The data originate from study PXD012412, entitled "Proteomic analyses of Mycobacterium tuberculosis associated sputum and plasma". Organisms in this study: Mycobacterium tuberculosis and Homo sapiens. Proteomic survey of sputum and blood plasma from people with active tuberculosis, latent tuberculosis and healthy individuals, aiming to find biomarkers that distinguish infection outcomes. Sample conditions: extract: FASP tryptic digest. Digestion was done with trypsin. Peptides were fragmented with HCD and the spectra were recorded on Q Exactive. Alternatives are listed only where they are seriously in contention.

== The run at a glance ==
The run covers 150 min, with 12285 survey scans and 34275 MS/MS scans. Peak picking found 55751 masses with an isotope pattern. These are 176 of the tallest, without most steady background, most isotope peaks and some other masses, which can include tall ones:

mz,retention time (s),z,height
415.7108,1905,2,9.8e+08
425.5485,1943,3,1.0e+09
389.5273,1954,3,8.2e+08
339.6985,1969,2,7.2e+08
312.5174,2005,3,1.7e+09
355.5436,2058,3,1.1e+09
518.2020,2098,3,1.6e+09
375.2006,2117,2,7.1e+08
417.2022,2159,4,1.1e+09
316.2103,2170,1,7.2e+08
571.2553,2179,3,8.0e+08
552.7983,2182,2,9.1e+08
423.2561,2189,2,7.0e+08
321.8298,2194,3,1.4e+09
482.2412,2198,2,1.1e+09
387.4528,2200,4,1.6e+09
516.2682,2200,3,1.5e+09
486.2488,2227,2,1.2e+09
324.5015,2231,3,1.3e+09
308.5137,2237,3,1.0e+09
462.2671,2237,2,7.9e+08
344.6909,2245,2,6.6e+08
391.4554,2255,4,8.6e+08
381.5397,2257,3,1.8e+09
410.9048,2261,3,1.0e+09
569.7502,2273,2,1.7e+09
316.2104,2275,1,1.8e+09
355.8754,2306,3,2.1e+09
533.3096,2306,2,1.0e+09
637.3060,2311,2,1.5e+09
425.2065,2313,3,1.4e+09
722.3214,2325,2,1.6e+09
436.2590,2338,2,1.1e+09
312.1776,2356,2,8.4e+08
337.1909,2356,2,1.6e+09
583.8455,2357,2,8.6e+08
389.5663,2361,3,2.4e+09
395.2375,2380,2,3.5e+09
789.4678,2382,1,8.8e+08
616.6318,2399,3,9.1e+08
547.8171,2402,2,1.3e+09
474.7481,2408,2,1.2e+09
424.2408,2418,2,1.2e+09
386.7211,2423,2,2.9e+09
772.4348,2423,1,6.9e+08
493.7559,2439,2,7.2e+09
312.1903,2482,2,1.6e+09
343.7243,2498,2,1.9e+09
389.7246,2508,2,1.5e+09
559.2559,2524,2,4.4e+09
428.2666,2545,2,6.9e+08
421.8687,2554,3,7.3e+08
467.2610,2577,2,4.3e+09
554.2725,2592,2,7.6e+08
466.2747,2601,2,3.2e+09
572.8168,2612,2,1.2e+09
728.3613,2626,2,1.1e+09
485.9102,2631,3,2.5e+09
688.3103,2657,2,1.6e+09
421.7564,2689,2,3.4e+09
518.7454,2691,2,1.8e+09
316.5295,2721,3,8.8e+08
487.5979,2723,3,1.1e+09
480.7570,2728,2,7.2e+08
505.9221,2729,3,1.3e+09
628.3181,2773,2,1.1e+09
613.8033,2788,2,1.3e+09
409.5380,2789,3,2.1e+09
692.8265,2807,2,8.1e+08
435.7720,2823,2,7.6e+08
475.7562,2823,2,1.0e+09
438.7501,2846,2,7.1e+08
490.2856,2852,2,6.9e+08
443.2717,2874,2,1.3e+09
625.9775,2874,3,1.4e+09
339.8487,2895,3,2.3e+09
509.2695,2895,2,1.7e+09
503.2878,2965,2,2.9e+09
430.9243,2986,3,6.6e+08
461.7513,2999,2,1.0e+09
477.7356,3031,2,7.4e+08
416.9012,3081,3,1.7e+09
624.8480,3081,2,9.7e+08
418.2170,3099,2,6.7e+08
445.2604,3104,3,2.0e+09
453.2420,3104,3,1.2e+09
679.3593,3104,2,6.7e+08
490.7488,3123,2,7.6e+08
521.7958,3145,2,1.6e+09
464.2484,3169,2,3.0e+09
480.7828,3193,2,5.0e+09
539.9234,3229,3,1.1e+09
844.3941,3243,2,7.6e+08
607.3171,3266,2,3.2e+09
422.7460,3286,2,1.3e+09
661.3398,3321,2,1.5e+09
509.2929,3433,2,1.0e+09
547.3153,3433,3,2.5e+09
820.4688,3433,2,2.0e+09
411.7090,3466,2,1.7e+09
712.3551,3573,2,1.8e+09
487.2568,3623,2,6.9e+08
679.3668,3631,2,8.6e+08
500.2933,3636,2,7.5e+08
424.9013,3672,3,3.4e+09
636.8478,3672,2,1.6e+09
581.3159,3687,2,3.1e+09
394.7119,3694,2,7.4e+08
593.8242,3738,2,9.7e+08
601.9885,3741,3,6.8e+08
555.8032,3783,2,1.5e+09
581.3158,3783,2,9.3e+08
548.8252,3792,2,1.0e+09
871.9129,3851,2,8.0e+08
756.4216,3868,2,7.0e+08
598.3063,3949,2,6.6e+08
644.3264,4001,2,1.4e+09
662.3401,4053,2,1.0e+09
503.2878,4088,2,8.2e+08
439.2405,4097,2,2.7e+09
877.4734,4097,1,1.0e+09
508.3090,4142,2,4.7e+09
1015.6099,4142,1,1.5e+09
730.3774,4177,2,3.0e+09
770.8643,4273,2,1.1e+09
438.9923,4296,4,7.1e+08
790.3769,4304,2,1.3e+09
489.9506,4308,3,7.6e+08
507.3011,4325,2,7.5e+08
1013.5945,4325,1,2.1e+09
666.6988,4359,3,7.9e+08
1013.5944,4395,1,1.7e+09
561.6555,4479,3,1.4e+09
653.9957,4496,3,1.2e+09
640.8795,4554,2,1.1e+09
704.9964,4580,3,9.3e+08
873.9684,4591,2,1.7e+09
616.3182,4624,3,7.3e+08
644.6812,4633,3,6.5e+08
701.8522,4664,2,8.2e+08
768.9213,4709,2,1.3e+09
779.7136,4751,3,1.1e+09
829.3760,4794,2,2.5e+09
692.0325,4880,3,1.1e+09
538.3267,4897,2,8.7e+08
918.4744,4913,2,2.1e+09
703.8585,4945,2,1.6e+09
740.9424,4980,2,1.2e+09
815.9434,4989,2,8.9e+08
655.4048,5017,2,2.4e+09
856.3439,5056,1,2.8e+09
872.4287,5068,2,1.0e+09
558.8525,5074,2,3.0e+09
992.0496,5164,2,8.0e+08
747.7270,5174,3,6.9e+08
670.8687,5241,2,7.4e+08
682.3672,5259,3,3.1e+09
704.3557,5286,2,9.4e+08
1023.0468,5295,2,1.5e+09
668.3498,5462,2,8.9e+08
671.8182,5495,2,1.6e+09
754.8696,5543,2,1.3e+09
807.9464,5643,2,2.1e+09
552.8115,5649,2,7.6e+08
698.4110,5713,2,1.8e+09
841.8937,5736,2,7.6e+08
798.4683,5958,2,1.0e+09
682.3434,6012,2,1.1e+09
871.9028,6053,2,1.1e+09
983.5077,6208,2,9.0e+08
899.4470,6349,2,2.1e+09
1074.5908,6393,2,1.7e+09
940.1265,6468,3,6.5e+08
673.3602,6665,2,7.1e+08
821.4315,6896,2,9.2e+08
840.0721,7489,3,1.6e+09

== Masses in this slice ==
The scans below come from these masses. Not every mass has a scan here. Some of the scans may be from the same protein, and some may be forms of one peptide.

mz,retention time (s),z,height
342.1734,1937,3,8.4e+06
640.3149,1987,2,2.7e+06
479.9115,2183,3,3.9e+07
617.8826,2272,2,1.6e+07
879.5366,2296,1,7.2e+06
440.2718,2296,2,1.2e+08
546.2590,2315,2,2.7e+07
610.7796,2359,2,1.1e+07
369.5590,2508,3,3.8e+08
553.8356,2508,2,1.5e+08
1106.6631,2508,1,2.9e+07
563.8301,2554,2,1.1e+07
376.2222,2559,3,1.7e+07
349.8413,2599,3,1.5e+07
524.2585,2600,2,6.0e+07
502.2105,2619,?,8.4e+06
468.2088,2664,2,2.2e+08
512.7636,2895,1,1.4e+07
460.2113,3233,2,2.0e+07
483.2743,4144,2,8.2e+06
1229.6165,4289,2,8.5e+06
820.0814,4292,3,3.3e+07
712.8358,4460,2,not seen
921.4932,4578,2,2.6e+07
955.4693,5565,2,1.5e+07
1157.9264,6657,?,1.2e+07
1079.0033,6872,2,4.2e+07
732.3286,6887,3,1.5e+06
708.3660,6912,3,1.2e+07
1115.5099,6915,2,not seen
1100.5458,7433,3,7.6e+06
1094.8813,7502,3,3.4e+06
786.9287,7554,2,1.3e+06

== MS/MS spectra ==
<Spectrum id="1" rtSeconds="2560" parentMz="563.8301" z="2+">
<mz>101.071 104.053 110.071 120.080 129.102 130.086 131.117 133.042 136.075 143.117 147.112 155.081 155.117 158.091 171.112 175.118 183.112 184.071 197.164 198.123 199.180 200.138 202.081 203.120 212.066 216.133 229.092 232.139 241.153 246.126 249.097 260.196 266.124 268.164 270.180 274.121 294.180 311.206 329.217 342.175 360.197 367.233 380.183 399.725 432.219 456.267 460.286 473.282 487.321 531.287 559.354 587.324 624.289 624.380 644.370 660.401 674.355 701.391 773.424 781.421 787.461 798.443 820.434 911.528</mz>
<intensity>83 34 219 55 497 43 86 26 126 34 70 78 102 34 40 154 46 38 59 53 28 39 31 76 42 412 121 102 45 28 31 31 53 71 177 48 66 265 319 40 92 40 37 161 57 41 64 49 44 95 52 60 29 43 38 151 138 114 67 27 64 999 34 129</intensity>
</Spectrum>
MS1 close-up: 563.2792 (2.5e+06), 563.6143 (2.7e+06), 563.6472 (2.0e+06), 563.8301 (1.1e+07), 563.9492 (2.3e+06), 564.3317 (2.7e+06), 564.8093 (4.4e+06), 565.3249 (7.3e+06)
Assignments: 175.118 y1, 232.139 y2, 432.219 y4, 531.287 y5, 644.370 y6, 701.391 y7, 798.443 y8, 399.725 y8^2+, 911.528 y9, 456.267 y9^2+, 216.133 b2, 329.217 b3, 158.091 y1-NH3, 781.421 y8-NH3, 198.123 b2-H2O, 311.206 b3-H2O, 143.117 int(GI-CO), 155.081 int(PG), 171.112 int(GI), 268.164 int(LPG), 270.180 int(GIV), 367.233 int(PGIV)
Possible identities:
  SKLPGIVAEGR - 0.99
Looks chimeric with: VMQHQYQVSNLGQR, charge 3, m/z 563.28; its peaks: 360.197 y3, 473.282 y4, 587.324 y5, 624.289 b5, 674.355 y6, 773.424 y7

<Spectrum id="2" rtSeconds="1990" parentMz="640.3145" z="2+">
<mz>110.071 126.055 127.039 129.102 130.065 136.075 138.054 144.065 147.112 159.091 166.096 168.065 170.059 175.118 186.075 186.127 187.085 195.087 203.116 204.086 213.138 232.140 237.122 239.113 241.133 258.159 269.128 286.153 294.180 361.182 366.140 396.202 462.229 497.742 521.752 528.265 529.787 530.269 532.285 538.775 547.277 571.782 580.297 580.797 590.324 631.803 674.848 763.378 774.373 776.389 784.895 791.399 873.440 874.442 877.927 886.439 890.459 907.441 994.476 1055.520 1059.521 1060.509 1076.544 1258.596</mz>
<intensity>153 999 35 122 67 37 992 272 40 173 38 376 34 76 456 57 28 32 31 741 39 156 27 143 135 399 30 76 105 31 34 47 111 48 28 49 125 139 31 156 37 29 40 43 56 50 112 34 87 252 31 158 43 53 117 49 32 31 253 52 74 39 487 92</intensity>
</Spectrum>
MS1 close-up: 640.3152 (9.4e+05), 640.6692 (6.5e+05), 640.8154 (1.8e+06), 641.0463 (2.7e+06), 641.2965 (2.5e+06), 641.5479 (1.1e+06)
Assignments: 175.118 y1, 232.140 y2, 361.182 y3, 462.229 y4, 590.324 y5, 907.441 y6, 994.476 y7, 497.742 y7^2+, 547.277 y8^2+, 286.153 b2, 258.159 a2, 631.803 p-NH3^2+, 159.091 imm. W
Possible identities:
  WVSN(hexnac)KTEGR - 0.75

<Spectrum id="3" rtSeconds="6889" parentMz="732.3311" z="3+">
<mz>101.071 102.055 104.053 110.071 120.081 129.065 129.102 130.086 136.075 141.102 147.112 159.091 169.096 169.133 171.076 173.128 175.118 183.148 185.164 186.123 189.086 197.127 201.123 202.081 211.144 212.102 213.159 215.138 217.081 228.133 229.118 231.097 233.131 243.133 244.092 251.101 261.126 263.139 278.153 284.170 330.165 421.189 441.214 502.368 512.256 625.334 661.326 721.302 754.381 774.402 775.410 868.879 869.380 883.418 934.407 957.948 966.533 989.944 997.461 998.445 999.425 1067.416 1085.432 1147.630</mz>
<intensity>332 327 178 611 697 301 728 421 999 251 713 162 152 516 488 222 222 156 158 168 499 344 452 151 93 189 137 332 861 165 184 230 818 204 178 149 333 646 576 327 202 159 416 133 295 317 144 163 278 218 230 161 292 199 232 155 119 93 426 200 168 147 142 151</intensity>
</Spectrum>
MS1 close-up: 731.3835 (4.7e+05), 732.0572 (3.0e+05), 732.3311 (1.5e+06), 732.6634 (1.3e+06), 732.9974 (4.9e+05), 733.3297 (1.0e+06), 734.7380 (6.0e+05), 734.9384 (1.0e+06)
Assignments: 147.112 y1, 278.153 y2, 441.214 y3, 512.256 y4, 625.334 y5, 754.381 y6, 883.418 y7, 997.461 y8, 868.879 y14^2+, 989.944 y16^2+, 217.081 b2, 330.165 b3, 1085.432 b9, 129.102 y1-H2O, 130.086 y1-NH3, 261.126 y2-NH3, 934.407 b8-CH4SO, 1067.416 b9-H2O, 189.086 a2, 101.071 imm. Q, 102.055 imm. E, 104.053 imm. M, 136.075 imm. Y, 869.380 y14^2+ M+1
Possible identities:
  TDLEM(ox)QIESLNEELAYMK, carrying a sodium ion in place of a proton (+21.982 Da) at an undetermined site - 0.90

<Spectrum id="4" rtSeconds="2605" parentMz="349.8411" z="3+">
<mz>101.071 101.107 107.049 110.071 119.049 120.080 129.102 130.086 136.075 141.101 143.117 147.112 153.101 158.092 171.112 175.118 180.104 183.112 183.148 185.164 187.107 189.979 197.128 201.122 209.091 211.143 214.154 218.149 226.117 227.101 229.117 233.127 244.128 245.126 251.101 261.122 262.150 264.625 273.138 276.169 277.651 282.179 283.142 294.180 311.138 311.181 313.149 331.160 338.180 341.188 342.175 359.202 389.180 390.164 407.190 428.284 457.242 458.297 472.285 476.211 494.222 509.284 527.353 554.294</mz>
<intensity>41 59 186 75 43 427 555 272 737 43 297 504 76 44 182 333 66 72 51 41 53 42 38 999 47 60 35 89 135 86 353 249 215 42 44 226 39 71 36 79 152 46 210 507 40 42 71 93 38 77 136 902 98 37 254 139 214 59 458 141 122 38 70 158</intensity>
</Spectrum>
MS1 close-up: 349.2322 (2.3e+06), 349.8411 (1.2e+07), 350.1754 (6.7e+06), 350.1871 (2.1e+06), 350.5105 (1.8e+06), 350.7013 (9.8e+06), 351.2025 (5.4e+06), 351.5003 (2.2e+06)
Assignments: 147.112 y1, 294.180 y2, 457.242 y3, 554.294 y4, 277.651 y4^2+, 244.128 b2, 407.190 b3, 494.222 b4, 129.102 y1-H2O, 130.086 y1-NH3, 276.169 y2-H2O, 226.117 b2-H2O, 227.101 b2-NH3, 389.180 b3-H2O, 390.164 b3-NH3, 476.211 b4-H2O, 101.107 a1, 120.080 imm. F, 136.075 imm. Y
Possible identities:
  KDYSPYFK - 0.99

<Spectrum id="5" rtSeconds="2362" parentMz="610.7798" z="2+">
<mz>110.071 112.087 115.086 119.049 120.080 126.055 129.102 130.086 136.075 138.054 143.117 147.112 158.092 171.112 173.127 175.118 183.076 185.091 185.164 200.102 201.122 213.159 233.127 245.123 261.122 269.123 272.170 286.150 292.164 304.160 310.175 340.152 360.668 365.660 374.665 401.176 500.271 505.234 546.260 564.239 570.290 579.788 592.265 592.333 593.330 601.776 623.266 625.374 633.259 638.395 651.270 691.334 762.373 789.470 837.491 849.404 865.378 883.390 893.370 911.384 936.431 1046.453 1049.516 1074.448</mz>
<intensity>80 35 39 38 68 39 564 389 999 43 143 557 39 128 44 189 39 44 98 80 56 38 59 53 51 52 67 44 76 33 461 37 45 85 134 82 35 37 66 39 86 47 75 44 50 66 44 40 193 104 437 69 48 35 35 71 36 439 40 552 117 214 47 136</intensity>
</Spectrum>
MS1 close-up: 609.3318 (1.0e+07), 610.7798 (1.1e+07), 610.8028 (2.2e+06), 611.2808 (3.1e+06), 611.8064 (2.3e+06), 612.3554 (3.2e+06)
Assignments: 147.112 y1, 310.175 y2, 570.290 y4, 546.260 y8^2+, 286.150 b2, 401.176 b3, 564.239 b4, 651.270 b5, 374.665 b6^2+, 911.384 b7, 1074.448 b8, 129.102 y1-H2O, 130.086 y1-NH3, 292.164 y2-H2O, 269.123 b2-NH3, 633.259 b5-H2O, 365.660 b6-H2O^2+, 893.370 b7-H2O, 883.390 a7, 1046.453 a8, 601.776 p-H2O^2+, 185.091 int(SP), 233.127 int(PY-CO), 261.122 int(PY), 112.087 imm. R-NH3, 136.075 imm. Y
Possible identities:
  ERDYSPYYK - 0.99

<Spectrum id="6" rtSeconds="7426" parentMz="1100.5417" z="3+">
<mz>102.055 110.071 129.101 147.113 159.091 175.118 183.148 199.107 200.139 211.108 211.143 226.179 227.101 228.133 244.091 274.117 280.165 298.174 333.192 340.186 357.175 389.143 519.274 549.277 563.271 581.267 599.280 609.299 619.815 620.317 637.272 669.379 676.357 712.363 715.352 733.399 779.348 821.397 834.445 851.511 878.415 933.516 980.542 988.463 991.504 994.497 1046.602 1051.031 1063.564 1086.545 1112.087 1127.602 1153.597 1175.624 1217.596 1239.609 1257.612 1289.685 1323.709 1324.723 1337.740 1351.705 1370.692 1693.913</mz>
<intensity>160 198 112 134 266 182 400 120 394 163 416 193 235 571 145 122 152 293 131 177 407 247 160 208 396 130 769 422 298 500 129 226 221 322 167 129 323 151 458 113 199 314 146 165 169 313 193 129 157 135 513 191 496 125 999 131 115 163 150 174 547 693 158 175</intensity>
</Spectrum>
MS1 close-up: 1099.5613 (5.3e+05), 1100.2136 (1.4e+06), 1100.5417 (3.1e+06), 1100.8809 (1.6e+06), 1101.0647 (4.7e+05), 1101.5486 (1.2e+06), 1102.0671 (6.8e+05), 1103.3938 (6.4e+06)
Assignments: no ion series assigned
Possible identities: none found

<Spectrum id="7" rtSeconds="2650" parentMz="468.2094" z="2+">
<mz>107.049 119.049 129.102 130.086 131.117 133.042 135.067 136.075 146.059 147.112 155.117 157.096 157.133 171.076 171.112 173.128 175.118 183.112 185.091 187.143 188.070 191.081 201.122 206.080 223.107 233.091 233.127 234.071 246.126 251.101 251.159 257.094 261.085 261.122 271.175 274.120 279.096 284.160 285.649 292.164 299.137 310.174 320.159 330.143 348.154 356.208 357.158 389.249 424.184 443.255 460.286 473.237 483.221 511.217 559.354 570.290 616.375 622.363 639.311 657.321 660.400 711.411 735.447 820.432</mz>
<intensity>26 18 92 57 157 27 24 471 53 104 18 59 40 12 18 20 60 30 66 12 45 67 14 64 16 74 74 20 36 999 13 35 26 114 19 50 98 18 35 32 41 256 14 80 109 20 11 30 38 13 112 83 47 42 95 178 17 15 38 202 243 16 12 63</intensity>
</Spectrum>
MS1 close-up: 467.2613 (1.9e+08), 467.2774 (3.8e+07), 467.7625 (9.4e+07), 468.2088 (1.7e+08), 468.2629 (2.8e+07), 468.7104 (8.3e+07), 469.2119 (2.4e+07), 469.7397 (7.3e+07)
Compared with scan 5, the neutral mass is about 285.14 Da lighter. Shared peaks include that scan's y1, y2 and y4. Shifted by that mass: scan 5's b4 to 279.096 (b2 here).
Assignments: 147.112 y1, 310.174 y2, 473.237 y3, 570.290 y4, 285.649 y4^2+, 657.321 y5, 279.096 b2, 129.102 y1-H2O, 130.086 y1-NH3, 292.164 y2-H2O, 639.311 y5-H2O, 320.159 y5-H2O^2+, 261.085 b2-H2O, 251.101 a2, 157.096 int(SP-CO), 185.091 int(SP), 233.127 int(PY-CO), 261.122 int(PY), 330.143 int(YSP-H2O), 348.154 int(YSP), 424.184 int(PYY), 511.217 int(YSPY), 136.075 imm. Y
Possible identities:
  DYSPYYK - 0.99

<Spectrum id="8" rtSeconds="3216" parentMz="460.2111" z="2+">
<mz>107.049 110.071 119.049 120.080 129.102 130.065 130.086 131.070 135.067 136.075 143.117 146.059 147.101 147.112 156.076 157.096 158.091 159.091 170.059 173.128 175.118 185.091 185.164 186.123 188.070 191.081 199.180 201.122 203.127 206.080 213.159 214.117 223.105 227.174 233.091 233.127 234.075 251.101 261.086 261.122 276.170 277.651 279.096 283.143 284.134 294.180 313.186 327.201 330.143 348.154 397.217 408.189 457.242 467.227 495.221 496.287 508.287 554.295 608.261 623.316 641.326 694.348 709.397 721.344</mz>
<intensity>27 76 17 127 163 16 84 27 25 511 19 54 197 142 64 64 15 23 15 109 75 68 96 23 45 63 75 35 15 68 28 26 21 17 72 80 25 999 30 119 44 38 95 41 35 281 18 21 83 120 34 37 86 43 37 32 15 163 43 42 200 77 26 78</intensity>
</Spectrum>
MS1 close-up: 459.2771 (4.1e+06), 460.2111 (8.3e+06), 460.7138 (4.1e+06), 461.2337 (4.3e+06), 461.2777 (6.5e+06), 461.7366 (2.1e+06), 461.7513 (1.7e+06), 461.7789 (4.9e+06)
Compared with scan 4, the neutral mass is about 128.09 Da lighter. Shared peaks include scan 4's y1, y2, y3, y4 and y4^2+. Shifted by that mass: that scan's b3 to 279.096 (b2 here).
Assignments: 147.112 y1, 294.180 y2, 457.242 y3, 554.295 y4, 277.651 y4^2+, 641.326 y5, 279.096 b2, 129.102 y1-H2O, 130.086 y1-NH3, 276.170 y2-H2O, 623.316 y5-H2O, 261.086 b2-H2O, 251.101 a2, 157.096 int(SP-CO), 185.091 int(SP), 233.127 int(PY-CO), 261.122 int(PY), 330.143 int(YSP-H2O), 348.154 int(YSP), 408.189 int(PYF), 495.221 int(SPYF), 120.080 imm. F, 136.075 imm. Y
Possible identities:
  DYSPYFK - 0.99

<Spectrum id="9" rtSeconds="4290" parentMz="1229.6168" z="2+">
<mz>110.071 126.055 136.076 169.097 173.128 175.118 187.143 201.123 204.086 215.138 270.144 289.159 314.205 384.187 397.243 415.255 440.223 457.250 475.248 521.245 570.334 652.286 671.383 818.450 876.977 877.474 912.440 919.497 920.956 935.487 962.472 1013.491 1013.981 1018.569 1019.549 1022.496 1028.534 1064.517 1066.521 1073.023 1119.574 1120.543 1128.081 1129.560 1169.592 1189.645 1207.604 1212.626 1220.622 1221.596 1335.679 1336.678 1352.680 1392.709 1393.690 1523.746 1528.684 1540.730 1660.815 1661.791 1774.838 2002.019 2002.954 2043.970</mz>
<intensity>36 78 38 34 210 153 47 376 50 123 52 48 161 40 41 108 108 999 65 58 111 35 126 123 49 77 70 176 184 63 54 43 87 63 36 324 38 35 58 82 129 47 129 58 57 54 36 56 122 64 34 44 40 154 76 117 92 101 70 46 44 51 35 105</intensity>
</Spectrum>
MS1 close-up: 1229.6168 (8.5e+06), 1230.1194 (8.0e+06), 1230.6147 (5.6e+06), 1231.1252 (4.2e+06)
Assignments: 175.118 y1, 289.159 y2, 457.250 y4, 570.334 y5, 671.383 y6, 818.450 y7, 919.497 y8, 1018.569 y9, 1335.679 y10, 1392.709 y11, 1523.746 y12, 1660.815 y13, 1774.838 y14, 2043.970 y17, 1022.496 y17^2+, 1073.023 y18^2+, 1129.560 y19^2+, 201.123 b2, 314.205 b3, 415.255 b4, 935.487 b9, 1066.521 b10, 2002.019 b17, 440.223 y4-NH3, 1013.491 y17-H2O^2+, 1013.981 y17-NH3^2+, 1064.517 y18-NH3^2+, 1120.543 y19-H2O^2+, 397.243 b4-H2O, 173.128 a2, 1220.622 p-H2O^2+, 169.097 int(PA), 187.143 int(LT-CO), 215.138 int(LT), 270.144 int(TPA), 384.187 int(PATN), 521.245 int(PATNH), 652.286 int(PATNHM), 110.071 imm. H, 1336.678 y10 M+1
Possible identities:
  TVLTPATNHMGN(hexnac)VTFTIPANR - 0.90

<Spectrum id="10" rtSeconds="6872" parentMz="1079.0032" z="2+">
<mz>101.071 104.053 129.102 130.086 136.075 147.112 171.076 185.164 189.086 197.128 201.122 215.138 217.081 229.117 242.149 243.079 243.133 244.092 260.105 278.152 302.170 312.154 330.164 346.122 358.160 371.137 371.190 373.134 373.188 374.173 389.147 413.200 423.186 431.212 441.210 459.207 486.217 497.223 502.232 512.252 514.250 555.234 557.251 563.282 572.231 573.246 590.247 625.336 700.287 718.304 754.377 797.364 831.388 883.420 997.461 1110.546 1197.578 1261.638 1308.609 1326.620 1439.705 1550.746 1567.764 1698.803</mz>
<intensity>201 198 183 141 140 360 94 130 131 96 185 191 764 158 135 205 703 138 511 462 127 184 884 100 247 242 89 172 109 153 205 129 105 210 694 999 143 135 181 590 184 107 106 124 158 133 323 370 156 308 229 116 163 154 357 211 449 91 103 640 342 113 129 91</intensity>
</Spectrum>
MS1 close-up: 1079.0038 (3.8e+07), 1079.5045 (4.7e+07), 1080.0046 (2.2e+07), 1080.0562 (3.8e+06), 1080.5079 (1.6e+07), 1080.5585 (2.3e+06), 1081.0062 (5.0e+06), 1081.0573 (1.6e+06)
Compared with scan 3, the neutral mass is about 37.98 Da lighter. The peaks in common include scan 3's b3, y1, y2, y4, y5, y6, y7 and y8.
Assignments: 147.112 y1, 278.152 y2, 512.252 y4, 625.336 y5, 754.377 y6, 883.420 y7, 997.461 y8, 1110.546 y9, 1197.578 y10, 1326.620 y11, 1439.705 y12, 1567.764 y13, 1698.803 y14, 217.081 b2, 330.164 b3, 459.207 b4, 590.247 b5, 718.304 b6, 831.388 b7, 129.102 y1-H2O, 130.086 y1-NH3, 1308.609 y11-H2O, 1550.746 y13-NH3, 312.154 b3-H2O, 572.231 b5-H2O, 189.086 a2, 302.170 a3, 431.212 a4, 201.122 int(SL), 215.138 int(LE-CO), 229.117 int(DL), 242.149 int(QI), 243.133 int(LE), 244.092 int(NE), 260.105 int(MQ), 358.160 int(DLE), 371.137 int(EMQ-H2O), 371.190 int(QIE), 373.134 int(NEE), 373.188 int(MQI), 374.173 int(LEM), 389.147 int(EMQ), 486.217 int(LNEE), 502.232 int(LEMQ), 101.071 imm. Q, 104.053 imm. M, 136.075 imm. Y
Possible identities:
  TDLEMQIESLNEELAYMK - 0.99

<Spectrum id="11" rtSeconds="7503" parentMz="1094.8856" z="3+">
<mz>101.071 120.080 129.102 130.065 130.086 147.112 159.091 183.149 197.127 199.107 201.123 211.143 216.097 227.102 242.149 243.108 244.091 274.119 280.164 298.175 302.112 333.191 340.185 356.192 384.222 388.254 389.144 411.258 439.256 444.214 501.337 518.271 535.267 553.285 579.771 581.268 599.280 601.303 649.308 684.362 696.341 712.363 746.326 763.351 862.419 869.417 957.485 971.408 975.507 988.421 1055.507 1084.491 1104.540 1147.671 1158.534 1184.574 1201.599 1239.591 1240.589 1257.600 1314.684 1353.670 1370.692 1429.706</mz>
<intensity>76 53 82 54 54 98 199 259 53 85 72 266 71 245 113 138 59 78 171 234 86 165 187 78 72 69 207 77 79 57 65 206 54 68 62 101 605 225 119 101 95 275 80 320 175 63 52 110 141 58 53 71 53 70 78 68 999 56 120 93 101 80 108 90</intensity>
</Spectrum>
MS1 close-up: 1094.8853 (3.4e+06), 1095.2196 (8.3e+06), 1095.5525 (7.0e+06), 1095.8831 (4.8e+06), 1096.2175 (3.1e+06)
Assignments: 147.112 y1, 333.191 y2, 518.271 y4, 649.308 y5, 763.351 y6, 862.419 y7, 975.507 y8, 1104.540 y9, 1201.599 y10, 601.303 y10^2+, 1314.684 y11, 1429.706 y12, 244.091 b2, 746.326 b7, 988.421 b9, 1158.534 b11, 1257.600 b12, 1370.692 b13, 129.102 y1-H2O, 130.086 y1-NH3, 1184.574 y10-NH3, 971.408 b9-NH3, 1084.491 b10-NH3, 1239.591 b12-H2O, 1240.589 b12-NH3, 1353.670 b13-NH3, 101.071 a1, 216.097 a2, 183.149 int(LP-CO), 199.107 int(PE-CO), 201.123 int(SL), 211.143 int(LP), 227.102 int(PE), 242.149 int(QL), 243.108 int(QN), 274.119 int(SW), 280.164 int(PLS-H2O), 298.175 int(PLS), 302.112 int(WD), 340.185 int(IPE), 356.192 int(NQL), 389.144 int(SWD), 411.258 int(LPLS), 599.280 int(PLSWD), 712.363 int(PLSWDI), 159.091 imm. W
Possible identities:
  QDSLSSQNQLGVLPLSWDIPELVNMGQWK - 0.99

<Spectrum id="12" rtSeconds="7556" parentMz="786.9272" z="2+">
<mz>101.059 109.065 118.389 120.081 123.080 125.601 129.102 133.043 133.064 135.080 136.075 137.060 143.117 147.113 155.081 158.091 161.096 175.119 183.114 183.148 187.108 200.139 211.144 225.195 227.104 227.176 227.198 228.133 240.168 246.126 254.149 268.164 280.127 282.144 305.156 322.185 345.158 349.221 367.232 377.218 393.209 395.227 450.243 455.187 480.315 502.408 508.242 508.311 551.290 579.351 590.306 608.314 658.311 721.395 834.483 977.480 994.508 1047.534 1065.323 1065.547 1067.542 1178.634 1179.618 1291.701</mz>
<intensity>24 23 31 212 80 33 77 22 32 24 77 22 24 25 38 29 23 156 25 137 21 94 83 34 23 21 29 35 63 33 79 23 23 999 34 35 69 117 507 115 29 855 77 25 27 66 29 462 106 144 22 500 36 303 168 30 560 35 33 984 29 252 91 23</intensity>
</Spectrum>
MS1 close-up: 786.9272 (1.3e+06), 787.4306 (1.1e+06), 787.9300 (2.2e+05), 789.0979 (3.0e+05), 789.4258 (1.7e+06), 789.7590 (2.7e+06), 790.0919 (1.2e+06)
Assignments: 175.119 y1, 994.508 y9, 1065.547 y10, 1291.701 y12, 282.144 b3, 395.227 b4, 508.311 b5, 579.351 b6, 1178.634 b12, 158.091 y1-NH3, 977.480 y9-NH3, 1047.534 y10-H2O, 377.218 b4-H2O, 155.081 a2, 254.149 a3, 367.232 a4, 480.315 a5, 227.176 int(IL), 136.075 imm. Y
Possible identities:
  (pyro)-QAVILASGLDARGYR - 0.90

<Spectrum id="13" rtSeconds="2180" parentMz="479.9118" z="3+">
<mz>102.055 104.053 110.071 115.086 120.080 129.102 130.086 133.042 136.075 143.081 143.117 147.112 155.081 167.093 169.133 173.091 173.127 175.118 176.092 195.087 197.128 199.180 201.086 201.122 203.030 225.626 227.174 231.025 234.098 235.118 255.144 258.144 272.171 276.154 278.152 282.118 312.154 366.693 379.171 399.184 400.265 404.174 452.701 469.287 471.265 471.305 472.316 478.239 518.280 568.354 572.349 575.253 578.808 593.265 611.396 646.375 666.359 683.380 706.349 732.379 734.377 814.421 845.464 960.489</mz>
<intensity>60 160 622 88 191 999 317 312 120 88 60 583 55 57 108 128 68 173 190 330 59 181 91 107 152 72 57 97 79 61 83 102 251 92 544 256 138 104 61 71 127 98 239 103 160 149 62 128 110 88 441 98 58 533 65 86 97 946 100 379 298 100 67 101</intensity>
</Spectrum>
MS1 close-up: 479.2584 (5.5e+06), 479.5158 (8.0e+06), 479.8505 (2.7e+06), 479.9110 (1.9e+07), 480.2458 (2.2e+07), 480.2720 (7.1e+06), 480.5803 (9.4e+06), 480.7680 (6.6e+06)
Assignments: 175.118 y1, 272.171 y2, 400.265 y3, 471.305 y4, 572.349 y5, 732.379 y6, 366.693 y6^2+, 845.464 y7, 960.489 y8, 578.808 y10^2+, 195.087 b2, 282.118 b3, 379.171 b4, 478.239 b5, 593.265 b6, 706.349 b7, 255.144 y2-NH3, 575.253 b6-H2O, 167.093 a2, 312.154 int(PVD), 399.184 int(SPVD), 110.071 imm. H, 133.042 imm. C(cam)
Possible identities:
  HGSPVDIC(cam)TAKPR - 0.99

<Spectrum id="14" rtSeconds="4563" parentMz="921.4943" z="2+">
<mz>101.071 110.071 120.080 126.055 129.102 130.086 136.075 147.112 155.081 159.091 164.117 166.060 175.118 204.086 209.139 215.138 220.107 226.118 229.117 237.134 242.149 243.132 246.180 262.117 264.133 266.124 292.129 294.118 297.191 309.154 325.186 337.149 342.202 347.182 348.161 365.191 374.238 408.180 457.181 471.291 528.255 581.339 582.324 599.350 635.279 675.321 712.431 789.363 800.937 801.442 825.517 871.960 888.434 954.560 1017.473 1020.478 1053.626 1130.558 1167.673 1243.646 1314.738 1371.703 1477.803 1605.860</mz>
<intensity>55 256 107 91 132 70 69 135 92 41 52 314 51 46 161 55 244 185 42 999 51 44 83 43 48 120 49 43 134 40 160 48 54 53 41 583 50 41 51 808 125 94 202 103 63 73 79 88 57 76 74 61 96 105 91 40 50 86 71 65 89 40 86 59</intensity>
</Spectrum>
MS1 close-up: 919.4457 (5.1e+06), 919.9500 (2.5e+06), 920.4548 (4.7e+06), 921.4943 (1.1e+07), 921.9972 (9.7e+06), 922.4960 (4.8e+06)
Assignments: 147.112 y1, 246.180 y2, 374.238 y4, 471.291 y5, 599.350 y6, 712.431 y7, 825.517 y8, 954.560 y9, 1053.626 y10, 1167.673 y11, 1314.738 y12, 1477.803 y13, 1605.860 y14, 871.960 y15^2+, 237.134 b2, 365.191 b3, 528.255 b4, 675.321 b5, 789.363 b6, 888.434 b7, 1017.473 b8, 1130.558 b9, 1243.646 b10, 1371.703 b11, 129.102 y1-H2O, 130.086 y1-NH3, 582.324 y6-NH3, 347.182 b3-H2O, 348.161 b3-NH3, 209.139 a2, 155.081 int(PG), 215.138 int(EL-CO), 226.118 int(QP), 229.117 int(VE), 242.149 int(IQ), 243.132 int(EL), 262.117 int(FN), 264.133 int(QY-CO), 266.124 int(HQ), 292.129 int(QY), 325.186 int(PGAV), 342.202 int(VEL), 101.071 imm. Q, 110.071 imm. H, 120.080 imm. F, 136.075 imm. Y
Possible identities:
  VHQYFNVELIQPGAVK - 0.99

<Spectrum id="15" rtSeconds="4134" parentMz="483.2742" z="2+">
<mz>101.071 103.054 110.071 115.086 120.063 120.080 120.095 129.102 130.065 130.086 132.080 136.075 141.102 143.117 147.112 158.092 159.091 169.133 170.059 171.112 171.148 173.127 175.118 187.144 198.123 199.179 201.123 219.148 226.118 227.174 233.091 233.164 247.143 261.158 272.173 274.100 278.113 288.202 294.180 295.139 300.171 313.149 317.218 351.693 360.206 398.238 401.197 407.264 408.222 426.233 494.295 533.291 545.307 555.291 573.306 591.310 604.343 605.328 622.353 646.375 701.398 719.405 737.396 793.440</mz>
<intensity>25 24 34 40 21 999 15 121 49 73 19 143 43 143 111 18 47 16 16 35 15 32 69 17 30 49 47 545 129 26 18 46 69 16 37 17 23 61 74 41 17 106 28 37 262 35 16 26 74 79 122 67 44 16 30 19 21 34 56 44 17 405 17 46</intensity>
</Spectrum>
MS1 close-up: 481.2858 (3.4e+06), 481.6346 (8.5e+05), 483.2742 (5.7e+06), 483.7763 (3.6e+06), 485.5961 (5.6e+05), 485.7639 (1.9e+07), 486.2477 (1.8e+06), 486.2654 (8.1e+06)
Assignments: 147.112 y1, 294.180 y2, 407.264 y3, 494.295 y4, 622.353 y5, 719.405 y6, 360.206 y6^2+, 247.143 b2, 129.102 y1-H2O, 130.086 y1-NH3, 604.343 y5-H2O, 605.328 y5-NH3, 701.398 y6-H2O, 351.693 y6-NH3^2+, 219.148 a2, 173.127 int(SL-CO), 198.123 int(PQ-CO), 201.123 int(SL), 226.118 int(PQ), 233.164 int(LF-CO), 261.158 int(LF), 295.139 int(PQS-H2O), 313.149 int(PQS), 426.233 int(PQSL), 101.071 imm. Q, 120.080 imm. F
Possible identities:
  FVPQSLFK - 0.99

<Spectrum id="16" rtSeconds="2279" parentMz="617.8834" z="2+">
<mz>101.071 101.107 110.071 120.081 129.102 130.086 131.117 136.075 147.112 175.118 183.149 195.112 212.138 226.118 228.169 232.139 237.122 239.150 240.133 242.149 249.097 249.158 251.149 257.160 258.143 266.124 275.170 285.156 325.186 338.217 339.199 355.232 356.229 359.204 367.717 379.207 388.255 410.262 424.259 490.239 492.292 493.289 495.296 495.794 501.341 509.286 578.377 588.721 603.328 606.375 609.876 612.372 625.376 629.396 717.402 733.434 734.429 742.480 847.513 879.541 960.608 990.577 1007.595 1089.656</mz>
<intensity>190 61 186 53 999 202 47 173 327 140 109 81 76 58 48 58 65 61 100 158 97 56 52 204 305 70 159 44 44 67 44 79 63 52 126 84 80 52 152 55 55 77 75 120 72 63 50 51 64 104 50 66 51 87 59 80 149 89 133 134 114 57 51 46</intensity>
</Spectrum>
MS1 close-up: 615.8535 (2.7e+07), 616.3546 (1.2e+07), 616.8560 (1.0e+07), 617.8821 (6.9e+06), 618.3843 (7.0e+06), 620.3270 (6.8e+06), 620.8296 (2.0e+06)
Assignments: 147.112 y1, 275.170 y2, 388.255 y3, 501.341 y4, 629.396 y5, 742.480 y6, 879.541 y7, 1007.595 y8, 228.169 b2, 356.229 b3, 493.289 b4, 606.375 b5, 734.429 b6, 367.717 b6^2+, 847.513 b7, 424.259 b7^2+, 960.608 b8, 129.102 y1-H2O, 130.086 y1-NH3, 257.160 y2-H2O, 258.143 y2-NH3, 612.372 y5-NH3, 990.577 y8-NH3, 495.794 y8-NH3^2+, 338.217 b3-H2O, 339.199 b3-NH3, 717.402 b6-NH3, 359.204 b6-NH3^2+, 101.107 a1, 578.377 a5, 242.149 int(IQ), 251.149 int(HI), 266.124 int(QH), 355.232 int(IQL), 379.207 int(QHI), 492.292 int(HIQL), 101.071 imm. Q, 110.071 imm. H
Possible identities:
  KVQHIQLLQK - 0.99

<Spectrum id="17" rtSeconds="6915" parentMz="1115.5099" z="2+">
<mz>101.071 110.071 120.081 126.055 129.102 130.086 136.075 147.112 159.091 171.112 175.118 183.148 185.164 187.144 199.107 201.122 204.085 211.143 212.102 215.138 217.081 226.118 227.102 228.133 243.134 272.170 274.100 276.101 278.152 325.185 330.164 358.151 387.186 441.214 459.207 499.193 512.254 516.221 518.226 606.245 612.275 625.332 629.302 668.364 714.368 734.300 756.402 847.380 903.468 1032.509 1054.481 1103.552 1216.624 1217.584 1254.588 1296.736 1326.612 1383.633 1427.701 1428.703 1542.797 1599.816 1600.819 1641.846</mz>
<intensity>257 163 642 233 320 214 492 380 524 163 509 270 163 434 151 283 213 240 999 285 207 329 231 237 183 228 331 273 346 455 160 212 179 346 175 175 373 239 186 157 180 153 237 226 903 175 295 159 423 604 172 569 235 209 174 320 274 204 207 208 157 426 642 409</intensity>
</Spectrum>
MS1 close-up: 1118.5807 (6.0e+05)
Assignments: 147.112 y1, 278.152 y2, 441.214 y3, 512.254 y4, 625.332 y5, 1054.481 y8, 1254.588 y10, 1383.633 y11, 217.081 b2, 330.164 b3, 459.207 b4, 606.245 b5, 734.300 b6, 847.380 b7, 129.102 y1-H2O, 130.086 y1-NH3, 101.071 imm. Q, 136.075 imm. Y
Possible identities:
  TDLEM(ox)QIESLNEE(cam)LAYMK - 0.40
  TDLEM(ox)QIESLNE(cam)ELAYMK - 0.35
The doubt is over which residue is modified.

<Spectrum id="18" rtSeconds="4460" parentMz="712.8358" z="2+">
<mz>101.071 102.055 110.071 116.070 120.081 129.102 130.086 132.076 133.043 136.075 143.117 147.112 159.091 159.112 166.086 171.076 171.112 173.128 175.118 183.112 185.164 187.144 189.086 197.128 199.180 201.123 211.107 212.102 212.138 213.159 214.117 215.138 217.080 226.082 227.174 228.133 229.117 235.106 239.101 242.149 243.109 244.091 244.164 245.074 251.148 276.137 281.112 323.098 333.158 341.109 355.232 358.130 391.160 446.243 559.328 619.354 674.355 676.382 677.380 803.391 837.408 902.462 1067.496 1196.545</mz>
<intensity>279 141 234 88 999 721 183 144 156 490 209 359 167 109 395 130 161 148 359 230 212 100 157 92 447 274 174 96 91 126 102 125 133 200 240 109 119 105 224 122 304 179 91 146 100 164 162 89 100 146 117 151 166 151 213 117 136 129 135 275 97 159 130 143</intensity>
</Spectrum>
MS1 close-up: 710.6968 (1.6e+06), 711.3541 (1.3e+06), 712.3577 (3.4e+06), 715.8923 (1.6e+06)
Assignments: 166.086 y1, 281.112 y2, 276.137 b2, 333.158 b3, 446.243 b4, 559.328 b5, 674.355 b6, 803.391 b7, 902.462 b8, 391.160 y3-H2O, 212.138 b2-CH4SO, 101.071 imm. Q, 102.055 imm. E, 120.081 imm. F
Possible identities:
  M(ox)KGLIDEVNQDF - 0.99

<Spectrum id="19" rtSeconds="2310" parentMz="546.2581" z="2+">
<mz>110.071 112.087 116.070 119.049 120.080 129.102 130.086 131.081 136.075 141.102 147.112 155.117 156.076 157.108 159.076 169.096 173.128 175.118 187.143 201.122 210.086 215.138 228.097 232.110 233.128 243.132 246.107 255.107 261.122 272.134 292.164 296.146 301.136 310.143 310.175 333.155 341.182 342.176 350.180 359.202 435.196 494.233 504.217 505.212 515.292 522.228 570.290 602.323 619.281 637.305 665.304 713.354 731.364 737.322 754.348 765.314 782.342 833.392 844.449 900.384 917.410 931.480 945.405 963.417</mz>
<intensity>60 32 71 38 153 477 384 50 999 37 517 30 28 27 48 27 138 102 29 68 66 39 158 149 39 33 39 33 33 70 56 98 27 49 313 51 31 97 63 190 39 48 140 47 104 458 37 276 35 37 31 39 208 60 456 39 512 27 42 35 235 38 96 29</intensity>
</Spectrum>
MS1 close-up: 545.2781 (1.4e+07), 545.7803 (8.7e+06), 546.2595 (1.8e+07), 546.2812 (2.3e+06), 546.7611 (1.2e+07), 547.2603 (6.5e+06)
Relative to scan 5, this peptide measures about 129.04 Da lighter. Recurring here: scan 5's y1, y2 and y4. Moved by the same mass, divided by the ion's charge: that scan's b3 to 272.134 (b2 here), b4 to 435.196 (b3 here), b5 to 522.228 (b4 here), b6^2+ to 310.143 (b5^2+ here), b7 to 782.342 (b6 here).
Assignments: 147.112 y1, 310.175 y2, 570.290 y4, 272.134 b2, 435.196 b3, 522.228 b4, 619.281 b5, 310.143 b5^2+, 782.342 b6, 945.405 b7, 129.102 y1-H2O, 130.086 y1-NH3, 292.164 y2-H2O, 255.107 b2-NH3, 504.217 b4-H2O, 301.136 b5-H2O^2+, 765.314 b6-NH3, 494.233 a4, 754.348 a6, 917.410 a7, 233.128 int(PY-CO), 261.122 int(PY), 112.087 imm. R-NH3, 136.075 imm. Y
Possible identities:
  RDYSPYYK - 0.99

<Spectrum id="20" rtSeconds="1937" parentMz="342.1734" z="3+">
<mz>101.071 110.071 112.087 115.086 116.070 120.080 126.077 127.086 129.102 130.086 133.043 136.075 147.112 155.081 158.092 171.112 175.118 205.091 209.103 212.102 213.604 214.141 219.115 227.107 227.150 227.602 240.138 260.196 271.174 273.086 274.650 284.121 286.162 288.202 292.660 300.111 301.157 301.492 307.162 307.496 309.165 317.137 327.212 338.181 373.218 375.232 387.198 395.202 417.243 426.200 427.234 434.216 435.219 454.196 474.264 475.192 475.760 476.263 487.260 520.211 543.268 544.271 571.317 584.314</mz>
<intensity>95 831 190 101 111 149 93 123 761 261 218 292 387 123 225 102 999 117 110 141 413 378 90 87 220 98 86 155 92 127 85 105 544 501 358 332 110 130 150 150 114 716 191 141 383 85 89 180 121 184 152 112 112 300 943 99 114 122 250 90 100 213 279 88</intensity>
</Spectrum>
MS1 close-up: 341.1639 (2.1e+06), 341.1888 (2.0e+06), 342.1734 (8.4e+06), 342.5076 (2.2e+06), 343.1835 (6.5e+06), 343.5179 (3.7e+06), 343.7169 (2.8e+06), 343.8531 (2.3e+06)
Assignments: 175.118 y1, 288.202 y2, 417.243 y3, 474.264 y4, 571.317 y5, 286.162 y5^2+, 317.137 b2, 454.196 b3, 227.602 b3^2+, 158.092 y1-NH3, 271.174 y2-NH3, 300.111 b2-NH3, 133.043 a1, 426.200 a3, 127.086 int(PG-CO), 155.081 int(PG), 284.121 int(PGE), 110.071 imm. H, 112.087 imm. R-NH3
Possible identities:
  C(cam)RHPGELR - 0.99

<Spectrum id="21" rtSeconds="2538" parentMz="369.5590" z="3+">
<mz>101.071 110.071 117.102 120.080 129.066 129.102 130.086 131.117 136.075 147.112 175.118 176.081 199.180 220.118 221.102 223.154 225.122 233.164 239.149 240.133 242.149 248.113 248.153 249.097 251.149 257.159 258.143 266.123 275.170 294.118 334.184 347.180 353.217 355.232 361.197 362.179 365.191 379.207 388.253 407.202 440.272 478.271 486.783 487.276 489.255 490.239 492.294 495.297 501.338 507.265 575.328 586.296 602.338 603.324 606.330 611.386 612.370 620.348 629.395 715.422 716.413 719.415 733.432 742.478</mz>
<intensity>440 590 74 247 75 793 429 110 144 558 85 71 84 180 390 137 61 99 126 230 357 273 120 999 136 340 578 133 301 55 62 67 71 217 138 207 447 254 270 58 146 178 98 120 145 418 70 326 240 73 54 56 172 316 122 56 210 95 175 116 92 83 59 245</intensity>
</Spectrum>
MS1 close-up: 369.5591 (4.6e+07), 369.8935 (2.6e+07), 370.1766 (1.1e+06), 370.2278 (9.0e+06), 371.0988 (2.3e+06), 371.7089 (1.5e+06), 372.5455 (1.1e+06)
Relative to scan 16, this peptide measures about 128.10 Da lighter. Shared peaks include scan 16's y1, y2, y3, y4, y5 and y6. Shifted by that mass: that scan's b4 to 365.191 (b3 here), b5 to 478.271 (b4 here), b6 to 606.330 (b5 here), b7 to 719.415 (b6 here).
Assignments: 147.112 y1, 275.170 y2, 388.253 y3, 501.338 y4, 629.395 y5, 742.478 y6, 440.272 y7^2+, 365.191 b3, 478.271 b4, 606.330 b5, 719.415 b6, 129.102 y1-H2O, 130.086 y1-NH3, 257.159 y2-H2O, 258.143 y2-NH3, 612.370 y5-NH3, 347.180 b3-H2O, 355.232 int(IQL), 379.207 int(QHI), 492.294 int(HIQL), 507.265 int(QHIQ), 101.071 imm. Q, 110.071 imm. H
Possible identities:
  VQHIQLLQK - 0.99

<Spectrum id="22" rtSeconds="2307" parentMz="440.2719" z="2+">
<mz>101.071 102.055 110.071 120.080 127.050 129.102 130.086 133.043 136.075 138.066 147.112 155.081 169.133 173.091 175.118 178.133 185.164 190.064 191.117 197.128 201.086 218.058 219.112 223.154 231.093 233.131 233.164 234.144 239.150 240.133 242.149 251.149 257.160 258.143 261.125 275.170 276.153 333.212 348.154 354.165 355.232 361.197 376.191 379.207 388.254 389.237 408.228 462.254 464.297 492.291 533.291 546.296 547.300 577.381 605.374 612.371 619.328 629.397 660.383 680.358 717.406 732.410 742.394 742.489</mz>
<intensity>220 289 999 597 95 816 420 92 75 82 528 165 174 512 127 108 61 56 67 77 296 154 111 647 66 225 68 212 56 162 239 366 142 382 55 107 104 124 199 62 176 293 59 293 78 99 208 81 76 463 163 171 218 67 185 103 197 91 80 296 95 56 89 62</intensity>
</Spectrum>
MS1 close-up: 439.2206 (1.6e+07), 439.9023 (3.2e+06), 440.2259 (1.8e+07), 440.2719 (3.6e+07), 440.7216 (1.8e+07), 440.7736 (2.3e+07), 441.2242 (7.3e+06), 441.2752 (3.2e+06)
Compared with scan 21, this peptide measures about 227.13 Da lighter. Recurring here: scan 21's y1, y2, y3 and y5. Moved by the same mass: that scan's b4 to 251.149 (b2 here), b5 to 379.207 (b3 here), b6 to 492.291 (b4 here).
Assignments: 147.112 y1, 275.170 y2, 388.254 y3, 629.397 y5, 251.149 b2, 379.207 b3, 492.291 b4, 605.374 b5, 129.102 y1-H2O, 130.086 y1-NH3, 257.160 y2-H2O, 258.143 y2-NH3, 612.371 y5-NH3, 361.197 b3-H2O, 223.154 a2, 464.297 a4, 577.381 a5, 355.232 int(IQL), 101.071 imm. Q, 110.071 imm. H
Possible identities:
  HIQLLQK - 0.99

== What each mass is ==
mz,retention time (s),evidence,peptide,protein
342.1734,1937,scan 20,C(cam)RHPGELR,C4BPA
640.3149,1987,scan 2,WVSN(hexnac)KTEGR (uncertain),"SERPINC1, if the peptide is right"
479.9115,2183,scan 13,HGSPVDIC(cam)TAKPR,SERPINC1
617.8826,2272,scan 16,KVQHIQLLQK,FGA
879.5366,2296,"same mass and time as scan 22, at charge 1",HIQLLQK,FGA
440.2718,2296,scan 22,HIQLLQK,FGA
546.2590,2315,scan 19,RDYSPYYK,"KRT13 (or a close relative), a contaminant"
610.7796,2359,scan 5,ERDYSPYYK,"KRT13 (or a close relative), a contaminant"
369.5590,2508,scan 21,VQHIQLLQK,FGA
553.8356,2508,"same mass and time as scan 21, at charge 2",VQHIQLLQK,FGA
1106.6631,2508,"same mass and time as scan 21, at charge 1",VQHIQLLQK,FGA
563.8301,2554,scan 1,SKLPGIVAEGR,SERPINC1
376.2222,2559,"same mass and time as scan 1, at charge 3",SKLPGIVAEGR,SERPINC1
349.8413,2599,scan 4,KDYSPYFK,"KRT16 (or a close relative), a contaminant"
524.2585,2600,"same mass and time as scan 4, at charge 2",KDYSPYFK,"KRT16 (or a close relative), a contaminant"
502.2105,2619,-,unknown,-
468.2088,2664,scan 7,DYSPYYK,"KRT13 (or a close relative), a contaminant"
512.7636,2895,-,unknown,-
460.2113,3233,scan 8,DYSPYFK,"KRT16 (or a close relative), a contaminant"
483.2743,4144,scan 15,FVPQSLFK,LIPF
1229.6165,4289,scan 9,TVLTPATNHMGN(hexnac)VTFTIPANR,C3
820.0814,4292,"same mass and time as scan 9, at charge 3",TVLTPATNHMGN(hexnac)VTFTIPANR,C3
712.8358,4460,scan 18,M(ox)KGLIDEVNQDF,FGA
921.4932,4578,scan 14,VHQYFNVELIQPGAVK,C3
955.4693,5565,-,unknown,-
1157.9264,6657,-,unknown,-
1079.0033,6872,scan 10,TDLEMQIESLNEELAYMK,"KRT13 (or a close relative), a contaminant"
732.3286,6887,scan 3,TDLEM(ox)QIESLNEELAYMK + a sodium ion in place of a proton (+21.982 Da) (site open),"KRT13 (or a close relative), a contaminant"
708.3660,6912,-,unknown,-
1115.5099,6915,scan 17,TDLEM(ox)QIESLNEE(cam)LAYMK (only a guess),"KRT13 (or a close relative), a contaminant, if the peptide is right"
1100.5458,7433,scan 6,unknown,-
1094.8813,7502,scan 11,QDSLSSQNQLGVLPLSWDIPELVNMGQWK,C3
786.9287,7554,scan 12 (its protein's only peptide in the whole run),(pyro)-QAVILASGLDARGYR,Rv3787c (rests on one peptide)

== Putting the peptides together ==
- Scans 1 and 13: 2 peptides of Antithrombin-III (SERPINC1, P01008). These scans cover residues 33-45 and 381-391 of its 464 residues. Scan 2 may belong here too.
- Scans 3, 5, 7, 10 and 19: 4 peptides of Keratin, type I cytoskeletal 13 (KRT13, P13646), a common contaminant. These scans cover residues 149-157 and 223-240 of its 458 residues. 1 of the peptides could also come from a close relative. Scan 17 may belong here too.
- Scans 4 and 8: 2 peptides of Keratin, type I cytoskeletal 16 (KRT16, P08779), a common contaminant. These scans cover residues 162-169 of its 473 residues. Each could also come from a close relative.
- Scans 9, 11 and 14: 3 peptides of Complement C3 (C3, P01024). These scans cover residues 74-94, 177-205 and 1463-1478 of its 1663 residues.
- Scans 16, 18, 21 and 22: 4 peptides of Fibrinogen alpha chain (FGA, P02671). These scans cover residues 70-81 and 148-157 of its 866 residues.